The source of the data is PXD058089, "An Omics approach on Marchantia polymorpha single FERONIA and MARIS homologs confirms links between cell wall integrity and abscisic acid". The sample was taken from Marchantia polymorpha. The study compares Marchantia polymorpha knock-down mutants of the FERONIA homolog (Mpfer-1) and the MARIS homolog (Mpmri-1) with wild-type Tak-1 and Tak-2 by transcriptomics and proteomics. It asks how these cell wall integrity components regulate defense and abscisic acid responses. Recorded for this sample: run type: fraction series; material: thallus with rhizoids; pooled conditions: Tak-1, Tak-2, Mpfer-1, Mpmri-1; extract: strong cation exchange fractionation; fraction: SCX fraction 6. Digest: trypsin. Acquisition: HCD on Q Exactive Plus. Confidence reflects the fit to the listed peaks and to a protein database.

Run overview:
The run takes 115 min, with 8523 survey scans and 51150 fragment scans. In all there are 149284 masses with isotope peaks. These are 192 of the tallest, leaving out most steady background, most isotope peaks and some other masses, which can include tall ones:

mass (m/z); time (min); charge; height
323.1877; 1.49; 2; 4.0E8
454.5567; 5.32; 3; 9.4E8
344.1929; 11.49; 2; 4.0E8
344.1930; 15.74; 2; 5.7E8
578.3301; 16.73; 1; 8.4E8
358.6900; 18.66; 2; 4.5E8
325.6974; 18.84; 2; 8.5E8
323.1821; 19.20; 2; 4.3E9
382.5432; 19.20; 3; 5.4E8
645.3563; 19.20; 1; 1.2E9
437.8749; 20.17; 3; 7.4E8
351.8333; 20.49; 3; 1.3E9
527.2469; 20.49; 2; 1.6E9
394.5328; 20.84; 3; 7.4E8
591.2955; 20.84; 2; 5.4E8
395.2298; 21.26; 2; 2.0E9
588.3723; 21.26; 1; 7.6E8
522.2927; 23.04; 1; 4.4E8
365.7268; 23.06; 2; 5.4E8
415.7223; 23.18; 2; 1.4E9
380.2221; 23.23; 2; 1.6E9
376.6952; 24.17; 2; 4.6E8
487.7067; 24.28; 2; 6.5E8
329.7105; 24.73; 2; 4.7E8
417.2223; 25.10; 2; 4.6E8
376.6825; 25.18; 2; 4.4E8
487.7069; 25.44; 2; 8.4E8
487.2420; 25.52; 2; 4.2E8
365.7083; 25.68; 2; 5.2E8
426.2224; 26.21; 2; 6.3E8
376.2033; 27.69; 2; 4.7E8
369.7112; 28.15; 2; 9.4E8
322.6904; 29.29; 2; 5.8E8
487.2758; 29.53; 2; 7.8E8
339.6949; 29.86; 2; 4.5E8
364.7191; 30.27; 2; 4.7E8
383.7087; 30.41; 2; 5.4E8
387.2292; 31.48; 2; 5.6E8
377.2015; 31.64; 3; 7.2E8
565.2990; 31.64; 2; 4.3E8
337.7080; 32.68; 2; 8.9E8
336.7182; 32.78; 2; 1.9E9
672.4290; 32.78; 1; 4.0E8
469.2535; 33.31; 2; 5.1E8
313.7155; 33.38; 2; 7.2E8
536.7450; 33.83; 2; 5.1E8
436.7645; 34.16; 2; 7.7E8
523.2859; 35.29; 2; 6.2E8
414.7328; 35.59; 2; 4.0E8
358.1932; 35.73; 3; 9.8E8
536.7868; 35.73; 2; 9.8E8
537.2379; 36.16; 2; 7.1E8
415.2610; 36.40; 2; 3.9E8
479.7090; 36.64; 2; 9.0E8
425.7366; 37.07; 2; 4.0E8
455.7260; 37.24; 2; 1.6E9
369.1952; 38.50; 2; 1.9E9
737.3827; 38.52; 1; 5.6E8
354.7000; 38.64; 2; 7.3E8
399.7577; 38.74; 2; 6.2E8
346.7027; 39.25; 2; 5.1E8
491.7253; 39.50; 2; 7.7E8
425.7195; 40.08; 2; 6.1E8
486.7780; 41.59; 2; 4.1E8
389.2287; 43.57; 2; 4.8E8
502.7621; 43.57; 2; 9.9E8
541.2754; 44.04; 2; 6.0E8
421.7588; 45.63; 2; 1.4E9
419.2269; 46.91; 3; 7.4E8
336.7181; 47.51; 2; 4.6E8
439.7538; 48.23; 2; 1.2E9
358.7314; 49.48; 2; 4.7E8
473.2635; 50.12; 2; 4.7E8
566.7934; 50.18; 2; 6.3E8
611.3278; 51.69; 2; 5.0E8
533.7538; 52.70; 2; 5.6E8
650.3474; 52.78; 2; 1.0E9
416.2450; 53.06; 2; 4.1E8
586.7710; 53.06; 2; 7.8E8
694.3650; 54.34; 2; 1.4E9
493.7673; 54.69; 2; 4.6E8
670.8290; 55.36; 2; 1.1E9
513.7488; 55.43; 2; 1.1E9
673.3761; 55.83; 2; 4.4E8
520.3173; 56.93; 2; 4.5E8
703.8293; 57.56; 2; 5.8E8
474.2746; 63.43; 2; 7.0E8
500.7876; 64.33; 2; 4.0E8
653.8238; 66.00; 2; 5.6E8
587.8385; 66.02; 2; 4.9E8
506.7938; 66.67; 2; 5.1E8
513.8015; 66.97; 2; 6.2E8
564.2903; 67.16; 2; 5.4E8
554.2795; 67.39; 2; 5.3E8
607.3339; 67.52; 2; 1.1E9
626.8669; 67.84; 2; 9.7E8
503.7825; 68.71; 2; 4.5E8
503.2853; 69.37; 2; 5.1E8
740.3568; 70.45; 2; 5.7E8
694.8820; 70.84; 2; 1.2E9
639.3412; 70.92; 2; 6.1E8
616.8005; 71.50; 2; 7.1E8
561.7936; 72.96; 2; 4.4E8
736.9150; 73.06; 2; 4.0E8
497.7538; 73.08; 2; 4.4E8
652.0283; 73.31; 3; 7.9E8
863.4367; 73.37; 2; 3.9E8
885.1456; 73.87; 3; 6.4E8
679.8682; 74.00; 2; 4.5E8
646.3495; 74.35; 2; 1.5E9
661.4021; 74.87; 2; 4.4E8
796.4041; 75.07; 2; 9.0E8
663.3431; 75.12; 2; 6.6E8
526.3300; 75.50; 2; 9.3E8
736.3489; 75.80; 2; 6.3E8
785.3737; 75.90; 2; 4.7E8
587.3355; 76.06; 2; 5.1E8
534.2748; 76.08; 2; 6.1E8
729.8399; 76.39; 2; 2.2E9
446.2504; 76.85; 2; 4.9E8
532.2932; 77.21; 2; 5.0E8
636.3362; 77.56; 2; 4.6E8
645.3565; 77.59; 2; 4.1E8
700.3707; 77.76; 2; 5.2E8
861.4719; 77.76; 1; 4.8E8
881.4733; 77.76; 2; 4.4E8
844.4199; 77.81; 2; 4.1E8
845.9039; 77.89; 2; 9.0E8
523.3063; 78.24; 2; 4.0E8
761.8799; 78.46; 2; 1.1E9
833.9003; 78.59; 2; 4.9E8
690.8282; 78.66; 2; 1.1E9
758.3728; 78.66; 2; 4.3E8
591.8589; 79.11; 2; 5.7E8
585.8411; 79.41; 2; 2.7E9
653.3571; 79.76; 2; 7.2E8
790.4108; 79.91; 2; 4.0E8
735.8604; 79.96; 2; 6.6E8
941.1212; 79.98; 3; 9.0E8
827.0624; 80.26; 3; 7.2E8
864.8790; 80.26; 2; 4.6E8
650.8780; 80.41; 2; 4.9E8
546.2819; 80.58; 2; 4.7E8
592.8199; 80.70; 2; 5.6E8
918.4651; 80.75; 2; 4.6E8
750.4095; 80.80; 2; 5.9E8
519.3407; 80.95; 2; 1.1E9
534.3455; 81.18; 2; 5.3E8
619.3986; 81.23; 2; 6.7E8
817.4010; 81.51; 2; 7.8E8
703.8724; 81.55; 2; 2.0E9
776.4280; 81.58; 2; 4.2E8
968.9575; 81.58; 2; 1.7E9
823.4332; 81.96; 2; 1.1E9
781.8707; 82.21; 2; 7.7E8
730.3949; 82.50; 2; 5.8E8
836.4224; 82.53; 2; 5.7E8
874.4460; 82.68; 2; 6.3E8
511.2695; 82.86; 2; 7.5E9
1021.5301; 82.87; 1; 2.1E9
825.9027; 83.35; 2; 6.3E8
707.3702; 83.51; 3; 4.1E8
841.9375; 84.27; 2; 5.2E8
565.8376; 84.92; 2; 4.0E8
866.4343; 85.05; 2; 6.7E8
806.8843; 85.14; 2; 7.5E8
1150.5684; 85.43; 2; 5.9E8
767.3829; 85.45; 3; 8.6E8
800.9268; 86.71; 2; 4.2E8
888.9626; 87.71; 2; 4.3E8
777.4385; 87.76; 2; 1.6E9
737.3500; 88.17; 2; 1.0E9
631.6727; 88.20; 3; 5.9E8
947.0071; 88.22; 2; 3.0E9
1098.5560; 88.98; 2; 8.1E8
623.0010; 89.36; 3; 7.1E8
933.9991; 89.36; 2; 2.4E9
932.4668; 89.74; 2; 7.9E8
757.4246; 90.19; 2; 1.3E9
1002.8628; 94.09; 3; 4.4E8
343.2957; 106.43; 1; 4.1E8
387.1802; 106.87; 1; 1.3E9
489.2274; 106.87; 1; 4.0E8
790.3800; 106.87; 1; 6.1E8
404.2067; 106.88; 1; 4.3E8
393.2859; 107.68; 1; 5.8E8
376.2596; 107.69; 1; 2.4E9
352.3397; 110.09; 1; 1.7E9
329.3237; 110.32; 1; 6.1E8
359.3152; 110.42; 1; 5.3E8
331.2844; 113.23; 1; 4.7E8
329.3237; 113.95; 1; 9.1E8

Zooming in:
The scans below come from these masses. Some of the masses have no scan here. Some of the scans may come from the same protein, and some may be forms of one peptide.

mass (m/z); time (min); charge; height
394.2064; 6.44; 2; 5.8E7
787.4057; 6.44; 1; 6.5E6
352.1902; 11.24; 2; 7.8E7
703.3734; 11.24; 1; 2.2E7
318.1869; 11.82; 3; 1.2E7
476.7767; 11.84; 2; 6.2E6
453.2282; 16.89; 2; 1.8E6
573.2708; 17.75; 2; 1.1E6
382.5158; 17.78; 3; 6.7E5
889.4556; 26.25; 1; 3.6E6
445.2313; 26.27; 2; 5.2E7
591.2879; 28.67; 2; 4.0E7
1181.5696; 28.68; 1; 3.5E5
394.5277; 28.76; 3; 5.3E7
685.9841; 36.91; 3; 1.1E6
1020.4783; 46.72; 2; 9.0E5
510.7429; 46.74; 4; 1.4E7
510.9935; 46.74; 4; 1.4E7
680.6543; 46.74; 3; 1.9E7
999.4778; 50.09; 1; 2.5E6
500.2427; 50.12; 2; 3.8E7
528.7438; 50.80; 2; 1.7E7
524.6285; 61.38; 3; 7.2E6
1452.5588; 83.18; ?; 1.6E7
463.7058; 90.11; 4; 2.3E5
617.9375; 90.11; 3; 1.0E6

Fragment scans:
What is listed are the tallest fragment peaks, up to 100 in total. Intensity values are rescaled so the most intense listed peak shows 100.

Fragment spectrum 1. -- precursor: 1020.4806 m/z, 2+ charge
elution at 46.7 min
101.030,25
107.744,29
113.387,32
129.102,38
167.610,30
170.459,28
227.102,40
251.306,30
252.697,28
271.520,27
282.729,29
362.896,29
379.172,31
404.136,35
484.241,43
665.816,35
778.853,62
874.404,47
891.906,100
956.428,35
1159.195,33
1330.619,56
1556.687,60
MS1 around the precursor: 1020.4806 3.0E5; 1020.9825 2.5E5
Ions assigned:
129.102,y1-H2O
227.102,int. EP
484.241,b4
665.816,y11++
778.853,y13++
874.404,y7
891.906,y15++
956.428,y16++
1330.619,y11
1556.687,y13
Best match: KEPEPEPMDIPDEEKEK
Confidence: 0.90
Source protein: STI1 domain-containing protein (AXG93_2953s1090, A0A176WLB3)

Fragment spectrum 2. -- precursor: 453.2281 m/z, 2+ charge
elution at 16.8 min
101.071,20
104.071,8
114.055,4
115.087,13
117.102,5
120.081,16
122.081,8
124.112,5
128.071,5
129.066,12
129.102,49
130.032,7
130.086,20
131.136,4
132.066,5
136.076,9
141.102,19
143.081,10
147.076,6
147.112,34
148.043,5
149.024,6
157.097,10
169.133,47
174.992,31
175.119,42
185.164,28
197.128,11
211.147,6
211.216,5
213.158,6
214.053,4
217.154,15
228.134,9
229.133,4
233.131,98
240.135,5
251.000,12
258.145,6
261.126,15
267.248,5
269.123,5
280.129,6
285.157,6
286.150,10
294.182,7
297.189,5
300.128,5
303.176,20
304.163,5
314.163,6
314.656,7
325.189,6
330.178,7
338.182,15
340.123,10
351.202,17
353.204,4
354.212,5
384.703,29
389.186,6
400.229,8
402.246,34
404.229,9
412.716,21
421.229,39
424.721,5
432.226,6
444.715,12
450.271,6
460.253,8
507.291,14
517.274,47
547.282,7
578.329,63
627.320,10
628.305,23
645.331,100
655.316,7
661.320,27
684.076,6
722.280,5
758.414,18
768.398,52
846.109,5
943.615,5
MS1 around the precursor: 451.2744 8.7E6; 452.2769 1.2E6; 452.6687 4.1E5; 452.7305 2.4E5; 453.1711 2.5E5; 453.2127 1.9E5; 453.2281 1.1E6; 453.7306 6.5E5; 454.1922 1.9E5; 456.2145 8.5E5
Ions assigned:
101.071,Q immonium
175.119,y1
197.128,b2-CH4SO
233.131,a2
261.126,b2
286.150,y2-NH3
303.176,y2
314.163,y5-H2O++
314.656,y5-NH3++
325.189,b3-CH4SO
389.186,b3
402.246,y3
421.229,p-CH4SO++
444.715,p-NH3++
517.274,y4
627.320,y5-H2O
628.305,y5-NH3
645.331,y5
758.414,y6
Best match: M(+15.99)LQDVQR
Confidence: 0.99
Source protein: STI1 domain-containing protein (AXG93_2953s1090, A0A176WLB3)

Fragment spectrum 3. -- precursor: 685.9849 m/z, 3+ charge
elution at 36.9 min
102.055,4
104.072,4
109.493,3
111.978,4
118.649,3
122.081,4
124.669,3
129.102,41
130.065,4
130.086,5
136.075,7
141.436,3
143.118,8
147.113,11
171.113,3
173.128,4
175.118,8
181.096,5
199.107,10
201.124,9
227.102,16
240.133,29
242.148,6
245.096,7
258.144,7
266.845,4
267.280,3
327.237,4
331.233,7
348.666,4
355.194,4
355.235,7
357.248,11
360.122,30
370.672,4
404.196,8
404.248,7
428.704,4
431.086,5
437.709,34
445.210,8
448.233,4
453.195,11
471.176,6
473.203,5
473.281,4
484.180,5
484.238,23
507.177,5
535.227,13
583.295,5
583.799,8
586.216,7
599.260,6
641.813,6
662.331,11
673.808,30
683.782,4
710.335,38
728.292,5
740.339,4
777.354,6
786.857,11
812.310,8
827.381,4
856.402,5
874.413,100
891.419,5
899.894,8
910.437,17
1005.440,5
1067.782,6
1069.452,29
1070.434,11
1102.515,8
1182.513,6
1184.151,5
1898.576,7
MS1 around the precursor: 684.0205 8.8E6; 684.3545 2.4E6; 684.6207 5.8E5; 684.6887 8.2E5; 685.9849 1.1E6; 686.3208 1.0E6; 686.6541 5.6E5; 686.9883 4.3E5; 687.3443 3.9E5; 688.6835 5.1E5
Relative to scan 1, this peptide measures about 15.99 Da heavier. Shared peaks include scan 1's b4 and y7. Moved by the same mass, divided by the ion's charge: scan 1's y11++ to 673.808, y13++ to 786.857, y15++ to 899.894.
Ions assigned:
102.055,E immonium
129.102,y1-H2O
130.086,y1-NH3
147.113,y1
199.107,int. EP-CO
227.102,int. EP
240.133,b2-H2O
245.096,int. PM(+15.99)
258.144,b2
355.194,b3
360.122,int. PM(+15.99)D
404.196,b7++
404.248,y3
428.704,y7-H2O++
437.709,y7++
453.195,int. EPEP
473.203,int. PM(+15.99)DI
484.238,b4
535.227,b9++
586.216,int. PEPM(+15.99)D
641.813,y11-CH4SO++
662.331,y5
673.808,y11++
710.335,b6
777.354,y6
786.857,y13++
856.402,y7-H2O
874.413,y7
899.894,y15++
1069.452,b9
1102.515,y9
1182.513,b10
Best match: KEPEPEPM(+15.99)DIPDEEKEK
Confidence: 0.99
Source protein: STI1 domain-containing protein (AXG93_2953s1090, A0A176WLB3)

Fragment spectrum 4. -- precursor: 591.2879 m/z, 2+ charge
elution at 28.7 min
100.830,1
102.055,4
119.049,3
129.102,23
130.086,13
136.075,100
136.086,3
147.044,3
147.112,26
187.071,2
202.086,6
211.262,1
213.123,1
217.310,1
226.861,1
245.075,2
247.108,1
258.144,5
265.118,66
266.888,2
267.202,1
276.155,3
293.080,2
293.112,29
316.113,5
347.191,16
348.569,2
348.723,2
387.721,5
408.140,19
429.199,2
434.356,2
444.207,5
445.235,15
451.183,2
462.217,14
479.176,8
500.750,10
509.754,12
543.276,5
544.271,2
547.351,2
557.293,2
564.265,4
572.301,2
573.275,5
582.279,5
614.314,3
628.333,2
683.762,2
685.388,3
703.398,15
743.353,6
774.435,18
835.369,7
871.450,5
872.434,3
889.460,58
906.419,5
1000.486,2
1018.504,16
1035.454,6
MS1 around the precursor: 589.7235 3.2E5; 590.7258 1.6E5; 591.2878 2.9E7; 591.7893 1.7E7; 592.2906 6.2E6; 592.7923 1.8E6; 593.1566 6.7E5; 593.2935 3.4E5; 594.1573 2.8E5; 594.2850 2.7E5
Ions assigned:
102.055,E immonium
129.102,y1-H2O
130.086,y1-NH3
136.075,Y immonium
147.112,y1
187.071,int. DA
245.075,int. ED
258.144,y2-H2O
265.118,a2
276.155,y2
293.112,b2
316.113,int. EDA
347.191,y3
387.721,y7++
408.140,b3
429.199,int. EDAL
444.207,y4-H2O
445.235,y8++
451.183,a4
462.217,y4
479.176,b4
500.750,y9-H2O++
509.754,y9++
572.301,y5-H2O
582.279,p-H2O++
685.388,y6-H2O
703.398,y6
774.435,y7
871.450,y8-H2O
872.434,y8-NH3
889.460,y8
906.419,b8
1000.486,y9-H2O
1018.504,y9
1035.454,b9
Best match: YEDALKDAEK
Confidence: 0.99
Source protein: STI1 domain-containing protein (AXG93_2953s1090, A0A176WLB3)

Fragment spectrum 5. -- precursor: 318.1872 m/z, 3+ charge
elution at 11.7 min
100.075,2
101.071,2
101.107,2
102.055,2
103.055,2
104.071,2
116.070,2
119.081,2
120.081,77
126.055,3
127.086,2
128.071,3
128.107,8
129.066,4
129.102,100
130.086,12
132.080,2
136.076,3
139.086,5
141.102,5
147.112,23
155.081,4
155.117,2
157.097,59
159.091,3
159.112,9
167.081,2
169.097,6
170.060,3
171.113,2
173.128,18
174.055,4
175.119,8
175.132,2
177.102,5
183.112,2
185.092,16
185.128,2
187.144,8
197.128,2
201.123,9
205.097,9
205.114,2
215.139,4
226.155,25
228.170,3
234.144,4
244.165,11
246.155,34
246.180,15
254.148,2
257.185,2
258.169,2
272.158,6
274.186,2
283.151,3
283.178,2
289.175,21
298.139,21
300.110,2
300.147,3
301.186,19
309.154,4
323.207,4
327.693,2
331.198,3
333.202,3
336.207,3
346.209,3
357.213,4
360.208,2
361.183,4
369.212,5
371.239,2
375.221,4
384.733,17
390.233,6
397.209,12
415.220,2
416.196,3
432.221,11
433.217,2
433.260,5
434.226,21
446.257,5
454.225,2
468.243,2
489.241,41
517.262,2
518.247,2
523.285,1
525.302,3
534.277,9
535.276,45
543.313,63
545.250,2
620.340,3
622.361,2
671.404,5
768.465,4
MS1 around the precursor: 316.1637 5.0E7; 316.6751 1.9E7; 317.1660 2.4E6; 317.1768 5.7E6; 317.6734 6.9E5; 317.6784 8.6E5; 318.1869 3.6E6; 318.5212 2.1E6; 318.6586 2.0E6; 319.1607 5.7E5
Ions assigned:
101.107,K immonium
102.055,E immonium
129.102,y1-H2O
130.086,y1-NH3
147.112,y1
157.097,a2
167.081,b2-H2O
185.092,b2
228.170,y2-H2O
246.180,y2
254.148,b5++
272.158,y5++
289.175,y8+++
298.139,int. PAE
323.207,int. PPK
327.693,y6-NH3++
336.207,y6++
357.213,y3-H2O
375.221,y3
384.733,y7++
397.209,int. PAEV
433.260,y8++
446.257,y4
523.285,int. PKPAE
525.302,y5-H2O
543.313,y5
620.340,int. PPKPAE
671.404,y6
768.465,y7
Best match: SPPKPAEVK
Confidence: 0.99
Source protein: STI1 domain-containing protein (AXG93_2953s1090, A0A176WLB3)

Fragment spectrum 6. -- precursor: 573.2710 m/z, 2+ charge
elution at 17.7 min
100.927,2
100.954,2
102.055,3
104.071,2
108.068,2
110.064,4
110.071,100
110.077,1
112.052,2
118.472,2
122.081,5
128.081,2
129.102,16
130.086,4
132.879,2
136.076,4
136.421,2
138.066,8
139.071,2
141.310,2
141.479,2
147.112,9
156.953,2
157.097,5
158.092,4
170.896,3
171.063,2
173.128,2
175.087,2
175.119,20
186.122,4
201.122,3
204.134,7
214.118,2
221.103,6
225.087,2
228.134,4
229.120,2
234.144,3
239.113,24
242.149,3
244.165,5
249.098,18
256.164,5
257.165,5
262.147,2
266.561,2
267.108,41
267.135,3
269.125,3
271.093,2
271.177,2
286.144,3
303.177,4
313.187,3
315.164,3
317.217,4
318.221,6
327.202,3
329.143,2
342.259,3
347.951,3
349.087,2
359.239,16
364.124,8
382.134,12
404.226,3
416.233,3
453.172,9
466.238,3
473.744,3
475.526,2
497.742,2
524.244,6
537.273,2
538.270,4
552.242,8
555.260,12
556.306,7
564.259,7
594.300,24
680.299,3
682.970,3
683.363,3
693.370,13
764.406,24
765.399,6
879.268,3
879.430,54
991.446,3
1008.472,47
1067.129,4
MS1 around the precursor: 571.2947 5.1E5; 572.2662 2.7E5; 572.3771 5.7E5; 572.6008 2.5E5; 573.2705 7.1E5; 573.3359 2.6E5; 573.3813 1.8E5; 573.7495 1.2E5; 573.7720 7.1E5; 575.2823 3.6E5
Ions assigned:
102.055,E immonium
110.071,H immonium
129.102,int. VG-CO
136.076,Y immonium
157.097,int. VG
158.092,y1-NH3
175.119,y1
228.134,int. AVG
239.113,a2
249.098,b2-H2O
267.108,b2
303.177,y2
364.124,b3-H2O
382.134,b3
453.172,b4
466.238,y3
524.244,a5
537.273,y4
552.242,b5
564.259,p-H2O++
594.300,y5
680.299,b7
693.370,y6
764.406,y7
879.430,y8
991.446,y9-NH3
1008.472,y9
Best match: HEDAVGAYQR
Confidence: 0.99
Source protein: STI1 domain-containing protein (AXG93_2953s1090, A0A176WLB3)

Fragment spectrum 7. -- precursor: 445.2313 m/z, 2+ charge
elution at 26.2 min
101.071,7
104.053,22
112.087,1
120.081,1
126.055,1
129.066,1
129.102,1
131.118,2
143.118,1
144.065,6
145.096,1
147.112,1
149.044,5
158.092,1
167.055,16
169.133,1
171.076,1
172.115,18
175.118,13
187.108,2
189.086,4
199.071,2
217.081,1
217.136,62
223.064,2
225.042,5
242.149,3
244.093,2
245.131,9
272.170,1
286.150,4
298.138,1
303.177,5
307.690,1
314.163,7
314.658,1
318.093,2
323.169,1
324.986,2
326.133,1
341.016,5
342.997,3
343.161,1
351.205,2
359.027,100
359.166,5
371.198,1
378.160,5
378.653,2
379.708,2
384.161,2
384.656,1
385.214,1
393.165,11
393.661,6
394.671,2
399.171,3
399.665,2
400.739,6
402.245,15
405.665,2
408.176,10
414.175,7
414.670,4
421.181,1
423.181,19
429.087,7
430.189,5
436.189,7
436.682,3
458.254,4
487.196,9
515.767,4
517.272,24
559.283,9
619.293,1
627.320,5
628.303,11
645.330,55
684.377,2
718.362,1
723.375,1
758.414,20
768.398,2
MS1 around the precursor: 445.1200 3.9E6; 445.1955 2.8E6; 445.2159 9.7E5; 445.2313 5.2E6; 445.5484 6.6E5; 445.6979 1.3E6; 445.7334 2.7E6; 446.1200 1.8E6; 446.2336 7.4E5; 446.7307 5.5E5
Against scan 2, the neutral mass is about 15.99 Da lighter. The peaks in common include scan 2's y1, y2, y3, y4, y5 and y6. Shifted by that mass: scan 2's b2 to 245.131.
Ions assigned:
101.071,Q immonium
104.053,M immonium
112.087,R-NH3 immonium
158.092,y1-NH3
175.118,y1
217.136,a2
242.149,int. LQ
244.093,int. QD
245.131,b2
286.150,y2-NH3
303.177,y2
314.163,y5-H2O++
314.658,y5-NH3++
323.169,y5++
343.161,int. QDV
371.198,y6-NH3++
379.708,y6++
385.214,y3-NH3
402.245,y3
517.272,y4
627.320,y5-H2O
628.303,y5-NH3
645.330,y5
758.414,y6
Best match: MLQDVQR
Confidence: 0.99
Source protein: STI1 domain-containing protein (AXG93_2953s1090, A0A176WLB3)

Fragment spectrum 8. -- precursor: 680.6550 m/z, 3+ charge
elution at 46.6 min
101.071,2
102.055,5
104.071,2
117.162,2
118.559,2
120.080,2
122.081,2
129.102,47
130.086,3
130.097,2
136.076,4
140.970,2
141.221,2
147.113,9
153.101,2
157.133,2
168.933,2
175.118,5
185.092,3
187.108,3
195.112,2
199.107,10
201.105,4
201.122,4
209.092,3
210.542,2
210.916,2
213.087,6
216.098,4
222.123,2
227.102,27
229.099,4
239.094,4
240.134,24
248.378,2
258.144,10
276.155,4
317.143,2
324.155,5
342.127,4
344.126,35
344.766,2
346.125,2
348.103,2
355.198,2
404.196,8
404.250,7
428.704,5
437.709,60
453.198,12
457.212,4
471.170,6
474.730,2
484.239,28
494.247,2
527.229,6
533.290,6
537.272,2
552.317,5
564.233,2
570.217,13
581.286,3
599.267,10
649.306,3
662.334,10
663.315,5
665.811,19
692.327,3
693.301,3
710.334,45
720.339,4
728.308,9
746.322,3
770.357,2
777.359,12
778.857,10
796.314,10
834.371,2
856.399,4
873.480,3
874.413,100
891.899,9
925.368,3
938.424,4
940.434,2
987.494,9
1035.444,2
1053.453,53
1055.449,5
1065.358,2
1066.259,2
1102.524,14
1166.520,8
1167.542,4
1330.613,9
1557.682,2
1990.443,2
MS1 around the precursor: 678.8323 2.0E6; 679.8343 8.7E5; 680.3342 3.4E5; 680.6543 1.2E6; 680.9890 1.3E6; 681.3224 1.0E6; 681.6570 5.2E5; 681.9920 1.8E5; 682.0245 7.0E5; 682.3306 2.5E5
The same neutral mass as scan 1, in a different charge state and at about the same time. The peaks in common include scan 1's b4, y7, y11, y11++, y13++ and y15++.
Ions assigned:
102.055,E immonium
129.102,y1-H2O
130.086,y1-NH3
147.113,y1
185.092,int. PD-CO
199.107,int. EP-CO
201.105,int. PM-CO
209.092,int. EP-H2O
213.087,int. PD
227.102,int. EP
229.099,int. PM
240.134,b2-H2O
258.144,b2
276.155,y2
324.155,int. PEP
342.127,int. PDE
344.126,int. PMD
355.198,b3
404.196,b7++
404.250,y3
428.704,y7-H2O++
437.709,y7++
453.198,int. EPEP
457.212,int. PMDI
471.170,int. PDEE
484.239,b4
494.247,y8++
527.229,b9++
533.290,y4
570.217,int. PEPMD
581.286,b5
599.267,int. PDEEK
662.334,y5
665.811,y11++
692.327,b6-H2O
693.301,b6-NH3
710.334,b6
728.308,int. PDEEKE
777.359,y6
778.857,y13++
834.371,y14-H2O++
856.399,y7-H2O
874.413,y7
891.899,y15++
938.424,b8
987.494,y8
1035.444,b9-H2O
1053.453,b9
1102.524,y9
1330.613,y11
Best match: KEPEPEPMDIPDEEKEK
Confidence: 0.99
Source protein: STI1 domain-containing protein (AXG93_2953s1090, A0A176WLB3)

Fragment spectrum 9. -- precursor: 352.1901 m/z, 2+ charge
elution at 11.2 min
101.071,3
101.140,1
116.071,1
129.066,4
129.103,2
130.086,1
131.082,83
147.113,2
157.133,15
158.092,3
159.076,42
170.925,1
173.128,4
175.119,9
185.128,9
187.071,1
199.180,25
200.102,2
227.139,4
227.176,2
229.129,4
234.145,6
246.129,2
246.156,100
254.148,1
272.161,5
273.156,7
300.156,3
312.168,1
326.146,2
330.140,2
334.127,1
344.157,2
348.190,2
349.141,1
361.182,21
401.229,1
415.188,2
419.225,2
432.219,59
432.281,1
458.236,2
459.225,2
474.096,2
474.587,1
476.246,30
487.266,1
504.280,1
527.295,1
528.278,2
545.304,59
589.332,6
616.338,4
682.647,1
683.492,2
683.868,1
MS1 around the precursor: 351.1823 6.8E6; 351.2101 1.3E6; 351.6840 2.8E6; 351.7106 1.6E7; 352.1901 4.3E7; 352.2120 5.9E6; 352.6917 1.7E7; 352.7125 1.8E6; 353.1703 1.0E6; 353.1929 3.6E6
Ions assigned:
131.082,a2
157.133,int. AL-CO
158.092,y1-NH3
159.076,b2
175.119,y1
185.128,int. AL
187.071,int. AD
229.129,y2-NH3
246.156,y2
254.148,b3-H2O
272.161,b3
273.156,y5++
300.156,int. LAD
344.157,y3-NH3
361.182,y3
432.219,y4
527.295,y5-H2O
528.278,y5-NH3
545.304,y5
616.338,y6
Best match: SALADAR
Confidence: 0.99
Source protein: STI1 domain-containing protein (AXG93_2953s1090, A0A176WLB3)
Probably co-isolated: LIGANSK, 2+, precursor 351.71. Ions: y1 147.113, b2 227.176, y2 234.145, y3 348.190, y4 419.225, y5 476.246, y6 589.332

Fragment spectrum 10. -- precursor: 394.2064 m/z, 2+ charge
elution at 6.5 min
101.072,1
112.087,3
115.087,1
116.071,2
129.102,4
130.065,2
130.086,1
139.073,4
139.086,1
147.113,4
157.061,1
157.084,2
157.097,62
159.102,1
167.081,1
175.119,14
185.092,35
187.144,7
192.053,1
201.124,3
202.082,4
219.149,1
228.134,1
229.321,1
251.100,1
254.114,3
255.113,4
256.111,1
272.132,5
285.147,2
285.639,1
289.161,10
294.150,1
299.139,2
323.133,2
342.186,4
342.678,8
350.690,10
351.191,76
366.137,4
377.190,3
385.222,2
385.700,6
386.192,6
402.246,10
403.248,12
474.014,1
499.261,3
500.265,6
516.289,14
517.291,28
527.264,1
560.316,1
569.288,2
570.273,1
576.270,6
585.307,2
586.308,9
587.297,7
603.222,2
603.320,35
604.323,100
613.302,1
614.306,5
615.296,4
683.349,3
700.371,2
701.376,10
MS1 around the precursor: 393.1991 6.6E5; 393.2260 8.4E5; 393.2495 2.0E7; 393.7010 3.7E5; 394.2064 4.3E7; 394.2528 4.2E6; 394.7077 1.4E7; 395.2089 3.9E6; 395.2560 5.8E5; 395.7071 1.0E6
Ions assigned:
112.087,R-NH3 immonium
157.097,a2
167.081,b2-H2O
175.119,y1
185.092,b2
254.114,b3-H2O
272.132,y2-NH3
289.161,y2
350.690,y6++
385.222,y3-NH3
402.246,y3
516.289,y4
585.307,y5-H2O
603.320,y5
683.349,y6-NH3
700.371,y6
Best match: SPSNLNR
Confidence: 0.99
Source protein: STI1 domain-containing protein (AXG93_2953s1090, A0A176WLB3)

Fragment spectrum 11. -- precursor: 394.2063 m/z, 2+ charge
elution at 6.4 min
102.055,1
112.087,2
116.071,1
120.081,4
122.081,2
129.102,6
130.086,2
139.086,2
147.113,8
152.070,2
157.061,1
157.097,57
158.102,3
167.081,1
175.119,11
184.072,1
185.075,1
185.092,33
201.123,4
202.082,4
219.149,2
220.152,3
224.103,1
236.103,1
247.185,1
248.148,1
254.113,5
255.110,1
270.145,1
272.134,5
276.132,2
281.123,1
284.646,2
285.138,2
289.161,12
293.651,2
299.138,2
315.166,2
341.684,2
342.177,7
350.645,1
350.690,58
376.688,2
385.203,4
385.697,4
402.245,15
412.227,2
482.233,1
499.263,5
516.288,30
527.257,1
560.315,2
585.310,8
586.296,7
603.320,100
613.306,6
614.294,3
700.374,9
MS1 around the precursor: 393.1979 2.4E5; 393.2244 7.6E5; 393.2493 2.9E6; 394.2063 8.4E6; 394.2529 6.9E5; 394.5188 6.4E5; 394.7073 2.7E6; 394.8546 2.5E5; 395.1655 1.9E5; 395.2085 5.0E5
The same precursor as scan 10 and at about the same time. Shared peaks include that scan's b2, y1, y2, y3, y4, y5, y6 and y6++.
Ions assigned:
112.087,R-NH3 immonium
157.097,a2
158.102,a2 isotope
167.081,b2-H2O
175.119,y1
184.072,int. SN-H2O
185.092,b2
202.082,int. SN
254.113,b3-H2O
272.134,y2-NH3
289.161,y2
293.651,y5-NH3++
315.166,int. SNL
341.684,y6-H2O++
342.177,y6-NH3++
350.690,y6++
385.203,p-H2O++
385.697,p-NH3++
402.245,y3
499.263,y4-NH3
516.288,y4
585.310,y5-H2O
586.296,y5-NH3
603.320,y5
700.374,y6
Best match: SPSNLNR
Confidence: 0.99
Source protein: STI1 domain-containing protein (AXG93_2953s1090, A0A176WLB3)

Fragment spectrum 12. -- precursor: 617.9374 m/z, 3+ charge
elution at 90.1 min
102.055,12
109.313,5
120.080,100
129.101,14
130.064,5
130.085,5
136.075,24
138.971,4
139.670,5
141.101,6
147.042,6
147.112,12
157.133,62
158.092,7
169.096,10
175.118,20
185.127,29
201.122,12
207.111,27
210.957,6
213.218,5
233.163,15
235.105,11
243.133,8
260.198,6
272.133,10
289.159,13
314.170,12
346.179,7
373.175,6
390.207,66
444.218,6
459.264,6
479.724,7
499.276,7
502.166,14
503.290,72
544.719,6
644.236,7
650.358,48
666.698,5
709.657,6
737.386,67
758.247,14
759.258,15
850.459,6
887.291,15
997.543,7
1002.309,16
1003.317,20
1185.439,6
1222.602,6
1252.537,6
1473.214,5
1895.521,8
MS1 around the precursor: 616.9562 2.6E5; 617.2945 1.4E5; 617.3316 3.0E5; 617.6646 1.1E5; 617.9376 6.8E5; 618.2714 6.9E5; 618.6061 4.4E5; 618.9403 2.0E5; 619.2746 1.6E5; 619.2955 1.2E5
Ions assigned:
102.055,E immonium
120.080,F immonium
136.075,Y immonium
157.133,a2
158.092,y1-NH3
175.118,y1
185.127,b2
201.122,int. IS
207.111,int. SF-CO
235.105,int. SF
243.133,int. LE
272.133,y2-NH3
289.159,y2
314.170,b3
373.175,y3-NH3
390.207,y3
503.290,y4
650.358,y5
737.386,y6
758.247,b6
887.291,b7
1002.309,b8
1003.317,b8 isotope
Best match: ALELYDEDISFLTNR + an iron(III) ion in place of three protons (+52.911 Da) (site open)
Confidence: 0.90
Source protein: STI1 domain-containing protein (AXG93_2953s1090, A0A176WLB3)

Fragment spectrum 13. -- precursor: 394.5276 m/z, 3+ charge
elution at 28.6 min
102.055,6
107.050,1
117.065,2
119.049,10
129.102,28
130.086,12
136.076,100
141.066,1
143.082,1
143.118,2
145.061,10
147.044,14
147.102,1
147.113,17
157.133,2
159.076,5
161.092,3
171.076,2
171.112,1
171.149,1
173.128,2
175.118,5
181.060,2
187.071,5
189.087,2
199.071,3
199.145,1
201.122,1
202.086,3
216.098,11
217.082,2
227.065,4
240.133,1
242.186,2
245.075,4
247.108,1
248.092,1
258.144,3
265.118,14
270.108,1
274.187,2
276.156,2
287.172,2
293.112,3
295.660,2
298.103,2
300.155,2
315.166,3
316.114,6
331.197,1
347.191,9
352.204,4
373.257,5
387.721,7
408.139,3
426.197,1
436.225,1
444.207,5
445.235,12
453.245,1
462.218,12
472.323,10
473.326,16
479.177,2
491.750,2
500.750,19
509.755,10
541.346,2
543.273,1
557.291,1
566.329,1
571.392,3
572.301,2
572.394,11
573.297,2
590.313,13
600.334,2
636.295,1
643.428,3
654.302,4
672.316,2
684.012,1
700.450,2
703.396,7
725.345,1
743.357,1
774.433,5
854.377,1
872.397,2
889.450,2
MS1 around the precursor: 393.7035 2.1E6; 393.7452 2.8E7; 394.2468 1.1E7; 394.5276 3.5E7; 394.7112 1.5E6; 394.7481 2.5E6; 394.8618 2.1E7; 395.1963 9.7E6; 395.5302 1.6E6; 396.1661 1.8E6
Same neutral mass as scan 4, in a different charge state and at about the same time. Recurring here: scan 4's y2, y3, y4, y6, y7, y7++, y8++ and y9++.
Ions assigned:
102.055,E immonium
129.102,y1-H2O
130.086,y1-NH3
136.076,Y immonium
147.113,y1
159.076,int. DA-CO
187.071,int. DA
217.082,int. ED-CO
227.065,int. ED-H2O
242.186,int. LK
245.075,int. ED
258.144,y2-H2O
265.118,a2
276.156,y2
293.112,b2
295.660,y5++
298.103,int. EDA-H2O
300.155,int. DAL
315.166,int. KDA
316.114,int. EDA
347.191,y3
352.204,y6++
387.721,y7++
408.139,b3
436.225,y8-H2O++
444.207,y4-H2O
445.235,y8++
462.218,y4
479.177,b4
500.750,y9-H2O++
509.755,y9++
572.301,y5-H2O
590.313,y5
703.396,y6
774.433,y7
Best match: YEDALKDAEK
Confidence: 0.99
Source protein: STI1 domain-containing protein (AXG93_2953s1090, A0A176WLB3)

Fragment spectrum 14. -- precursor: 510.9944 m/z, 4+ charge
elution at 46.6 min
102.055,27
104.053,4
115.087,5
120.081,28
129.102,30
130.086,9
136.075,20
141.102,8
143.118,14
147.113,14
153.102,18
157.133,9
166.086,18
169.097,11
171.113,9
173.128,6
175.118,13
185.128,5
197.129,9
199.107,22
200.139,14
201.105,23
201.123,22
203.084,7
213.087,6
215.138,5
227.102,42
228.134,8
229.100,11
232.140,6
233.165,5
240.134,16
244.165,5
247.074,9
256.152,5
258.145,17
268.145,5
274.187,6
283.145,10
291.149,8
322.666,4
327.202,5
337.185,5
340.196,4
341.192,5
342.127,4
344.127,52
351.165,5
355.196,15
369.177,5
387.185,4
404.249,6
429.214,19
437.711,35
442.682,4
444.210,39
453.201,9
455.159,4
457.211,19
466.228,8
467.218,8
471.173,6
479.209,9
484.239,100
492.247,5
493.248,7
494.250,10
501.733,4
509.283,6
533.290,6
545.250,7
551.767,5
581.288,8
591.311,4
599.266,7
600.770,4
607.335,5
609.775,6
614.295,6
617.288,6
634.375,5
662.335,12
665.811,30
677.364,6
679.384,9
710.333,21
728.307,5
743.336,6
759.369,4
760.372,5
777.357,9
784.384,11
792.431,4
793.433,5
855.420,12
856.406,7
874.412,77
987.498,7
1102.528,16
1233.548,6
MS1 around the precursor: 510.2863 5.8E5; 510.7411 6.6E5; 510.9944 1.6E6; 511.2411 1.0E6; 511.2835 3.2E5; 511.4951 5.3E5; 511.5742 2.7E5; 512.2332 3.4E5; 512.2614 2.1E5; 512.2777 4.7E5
Ions assigned:
102.055,E immonium
104.053,M immonium
129.102,y1-H2O
130.086,y1-NH3
147.113,y1
169.097,b3-H2O++
199.107,int. EP-CO
201.105,int. PM-CO
213.087,int. PD
227.102,int. EP
229.100,int. PM
240.134,b2-H2O
247.074,int. MD
258.145,b2
291.149,b5++
322.666,y5-H2O++
327.202,a3
337.185,b3-H2O
342.127,int. PDE
344.127,int. PMD
355.196,b3
369.177,int. EEK-H2O
387.185,int. EEK
404.249,y3
437.711,y7++
444.210,y11+++
457.211,int. PMDI
466.228,b4-H2O
467.218,b4-NH3
471.173,int. PDEE
484.239,b4
494.250,y8++
533.290,y4
551.767,y9++
581.288,b5
599.266,int. PDEEK
617.288,y10++
662.335,y5
665.811,y11++
710.333,b6
728.307,int. PDEEKE
777.357,y6
856.406,y7-H2O
874.412,y7
987.498,y8
1102.528,y9
1233.548,y10
Best match: KEPEPEPMDIPDEEKEK picked at isotope +1
Confidence: 0.99
Source protein: STI1 domain-containing protein (AXG93_2953s1090, A0A176WLB3)

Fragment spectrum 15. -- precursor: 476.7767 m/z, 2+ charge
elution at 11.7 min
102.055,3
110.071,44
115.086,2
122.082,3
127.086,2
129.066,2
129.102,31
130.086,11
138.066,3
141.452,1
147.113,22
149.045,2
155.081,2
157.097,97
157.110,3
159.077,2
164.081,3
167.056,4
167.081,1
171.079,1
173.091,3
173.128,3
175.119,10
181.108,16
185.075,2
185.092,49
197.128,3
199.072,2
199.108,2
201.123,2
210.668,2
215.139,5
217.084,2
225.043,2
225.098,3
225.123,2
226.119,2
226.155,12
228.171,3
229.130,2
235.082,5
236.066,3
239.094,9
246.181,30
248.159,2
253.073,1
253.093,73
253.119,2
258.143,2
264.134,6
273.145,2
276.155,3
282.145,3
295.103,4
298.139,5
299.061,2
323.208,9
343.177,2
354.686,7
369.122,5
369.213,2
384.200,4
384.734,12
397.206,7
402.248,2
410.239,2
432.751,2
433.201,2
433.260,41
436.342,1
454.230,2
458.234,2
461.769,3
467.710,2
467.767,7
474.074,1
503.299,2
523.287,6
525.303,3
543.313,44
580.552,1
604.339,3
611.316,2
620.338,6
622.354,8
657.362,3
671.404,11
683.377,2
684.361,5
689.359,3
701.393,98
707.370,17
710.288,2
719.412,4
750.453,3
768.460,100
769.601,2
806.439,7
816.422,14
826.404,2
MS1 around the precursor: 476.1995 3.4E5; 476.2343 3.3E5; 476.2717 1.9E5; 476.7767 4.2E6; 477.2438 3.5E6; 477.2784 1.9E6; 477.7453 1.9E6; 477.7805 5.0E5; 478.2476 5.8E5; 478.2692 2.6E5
Same neutral mass as scan 5, at another charge and at about the same time. The peaks in common include scan 5's b2, y1, y2, y5, y6, y7, y7++ and y8++.
Ions assigned:
102.055,E immonium
129.102,y1-H2O
130.086,y1-NH3
147.113,y1
157.097,a2
167.081,b2-H2O
185.092,b2
226.155,int. PK
228.171,y2-H2O
246.181,y2
264.134,b3-H2O
282.145,b3
298.139,int. PAE
323.208,int. PPK
384.734,y7++
397.206,int. PAEV
410.239,b4
433.260,y8++
467.767,p-H2O++
523.287,int. PKPAE
525.303,y5-H2O
543.313,y5
620.338,int. PPKPAE
622.354,int. PKPAEV
671.404,y6
689.359,b7-H2O
707.370,b7
750.453,y7-H2O
768.460,y7
806.439,b8
Best match: SPPKPAEVK
Confidence: 0.99
Source protein: STI1 domain-containing protein (AXG93_2953s1090, A0A176WLB3)
Probably co-isolated: HDPTTLNR, 2+, precursor 477.24. Ions: y1 175.119, b2 253.093, y3 402.248, y5 604.339, y6 701.393, y7 816.422

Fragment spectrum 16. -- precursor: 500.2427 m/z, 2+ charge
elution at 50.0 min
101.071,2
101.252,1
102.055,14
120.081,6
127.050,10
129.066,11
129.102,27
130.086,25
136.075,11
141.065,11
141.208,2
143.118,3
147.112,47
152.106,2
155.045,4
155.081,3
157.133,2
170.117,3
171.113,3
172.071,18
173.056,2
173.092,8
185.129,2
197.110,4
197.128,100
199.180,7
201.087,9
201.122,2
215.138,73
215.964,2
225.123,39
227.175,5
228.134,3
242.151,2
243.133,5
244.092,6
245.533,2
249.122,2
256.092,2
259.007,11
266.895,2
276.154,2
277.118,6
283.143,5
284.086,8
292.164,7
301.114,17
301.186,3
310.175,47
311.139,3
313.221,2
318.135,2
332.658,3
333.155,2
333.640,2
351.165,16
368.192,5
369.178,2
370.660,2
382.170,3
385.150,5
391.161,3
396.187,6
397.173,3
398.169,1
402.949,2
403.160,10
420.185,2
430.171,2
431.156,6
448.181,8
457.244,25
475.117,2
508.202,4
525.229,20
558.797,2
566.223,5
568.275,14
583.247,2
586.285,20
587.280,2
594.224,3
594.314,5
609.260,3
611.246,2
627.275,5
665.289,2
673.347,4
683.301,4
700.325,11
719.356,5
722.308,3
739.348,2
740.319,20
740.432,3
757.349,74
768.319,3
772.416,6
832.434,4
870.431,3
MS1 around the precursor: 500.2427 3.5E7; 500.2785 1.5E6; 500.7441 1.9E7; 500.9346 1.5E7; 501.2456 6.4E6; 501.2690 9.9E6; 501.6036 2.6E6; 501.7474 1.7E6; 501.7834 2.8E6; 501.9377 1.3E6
Ions assigned:
102.055,a1
120.081,F immonium
129.102,y1-H2O
130.086,y1-NH3
136.075,Y immonium
143.118,int. LG-CO
147.112,y1
171.113,int. LG
172.071,int. GN
215.138,a2
225.123,b2-H2O
243.133,b2
244.092,int. NE
249.122,int. EF-CO
277.118,int. EF
283.143,int. FY-CO
292.164,y2-H2O
301.114,int. GNE
310.175,y2
311.139,int. FY
391.161,int. NEF
396.187,b4-H2O
397.173,b4-NH3
448.181,int. GNEF
457.244,y3
525.229,b5-H2O
568.275,y4-H2O
586.285,y4
683.301,y5-NH3
700.325,y5
740.319,y6-NH3
757.349,y6
870.431,y7
Best match: ELGNEFYK
Confidence: 0.99
Source protein: STI1 domain-containing protein (AXG93_2953s1090, A0A176WLB3)

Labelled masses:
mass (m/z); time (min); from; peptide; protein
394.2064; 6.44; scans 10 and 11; SPSNLNR; STI1 domain-containing protein (A0A176WLB3)
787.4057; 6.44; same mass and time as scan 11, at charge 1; SPSNLNR; STI1 domain-containing protein (A0A176WLB3)
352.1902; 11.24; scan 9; SALADAR; STI1 domain-containing protein (A0A176WLB3)
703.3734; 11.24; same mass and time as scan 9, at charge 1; SALADAR; STI1 domain-containing protein (A0A176WLB3)
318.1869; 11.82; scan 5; SPPKPAEVK; STI1 domain-containing protein (A0A176WLB3)
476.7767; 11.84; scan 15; SPPKPAEVK; STI1 domain-containing protein (A0A176WLB3)
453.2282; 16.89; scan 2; M(+15.99)LQDVQR; STI1 domain-containing protein (A0A176WLB3)
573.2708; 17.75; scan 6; HEDAVGAYQR; STI1 domain-containing protein (A0A176WLB3)
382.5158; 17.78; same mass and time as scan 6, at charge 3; HEDAVGAYQR; STI1 domain-containing protein (A0A176WLB3)
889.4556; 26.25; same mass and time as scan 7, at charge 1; MLQDVQR; STI1 domain-containing protein (A0A176WLB3)
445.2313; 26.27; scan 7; MLQDVQR; STI1 domain-containing protein (A0A176WLB3)
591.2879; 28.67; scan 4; YEDALKDAEK; STI1 domain-containing protein (A0A176WLB3)
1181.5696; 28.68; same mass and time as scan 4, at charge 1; YEDALKDAEK; STI1 domain-containing protein (A0A176WLB3)
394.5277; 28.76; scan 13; YEDALKDAEK; STI1 domain-containing protein (A0A176WLB3)
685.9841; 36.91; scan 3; KEPEPEPM(+15.99)DIPDEEKEK; STI1 domain-containing protein (A0A176WLB3)
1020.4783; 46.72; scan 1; KEPEPEPMDIPDEEKEK; STI1 domain-containing protein (A0A176WLB3)
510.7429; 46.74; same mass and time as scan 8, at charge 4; KEPEPEPMDIPDEEKEK; STI1 domain-containing protein (A0A176WLB3)
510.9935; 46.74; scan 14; KEPEPEPMDIPDEEKEK picked at isotope +1; STI1 domain-containing protein (A0A176WLB3)
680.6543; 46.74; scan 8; KEPEPEPMDIPDEEKEK; STI1 domain-containing protein (A0A176WLB3)
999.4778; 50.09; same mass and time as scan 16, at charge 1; ELGNEFYK; STI1 domain-containing protein (A0A176WLB3)
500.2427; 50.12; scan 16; ELGNEFYK; STI1 domain-containing protein (A0A176WLB3)
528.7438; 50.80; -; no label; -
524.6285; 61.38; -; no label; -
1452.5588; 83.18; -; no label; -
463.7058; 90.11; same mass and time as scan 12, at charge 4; ALELYDEDISFLTNR with an iron(III) ion in place of three protons (+52.911 Da) (unlocalised); STI1 domain-containing protein (A0A176WLB3)
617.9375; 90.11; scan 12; ALELYDEDISFLTNR, carrying an iron(III) ion in place of three protons (+52.911 Da) at an undetermined site; STI1 domain-containing protein (A0A176WLB3)

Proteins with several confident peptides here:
- Scans 1, 2, 3, 4, 5, 6, 7, 8, 9, 10, 11, 12, 13, 14, 15 and 16: 9 peptides of STI1 domain-containing protein (AXG93_2953s1090, A0A176WLB3). These scans cover residues 192-201, 226-235, 248-254, 303-316, 361-369, 376-392, 404-411 and 425-439 of its 735 residues.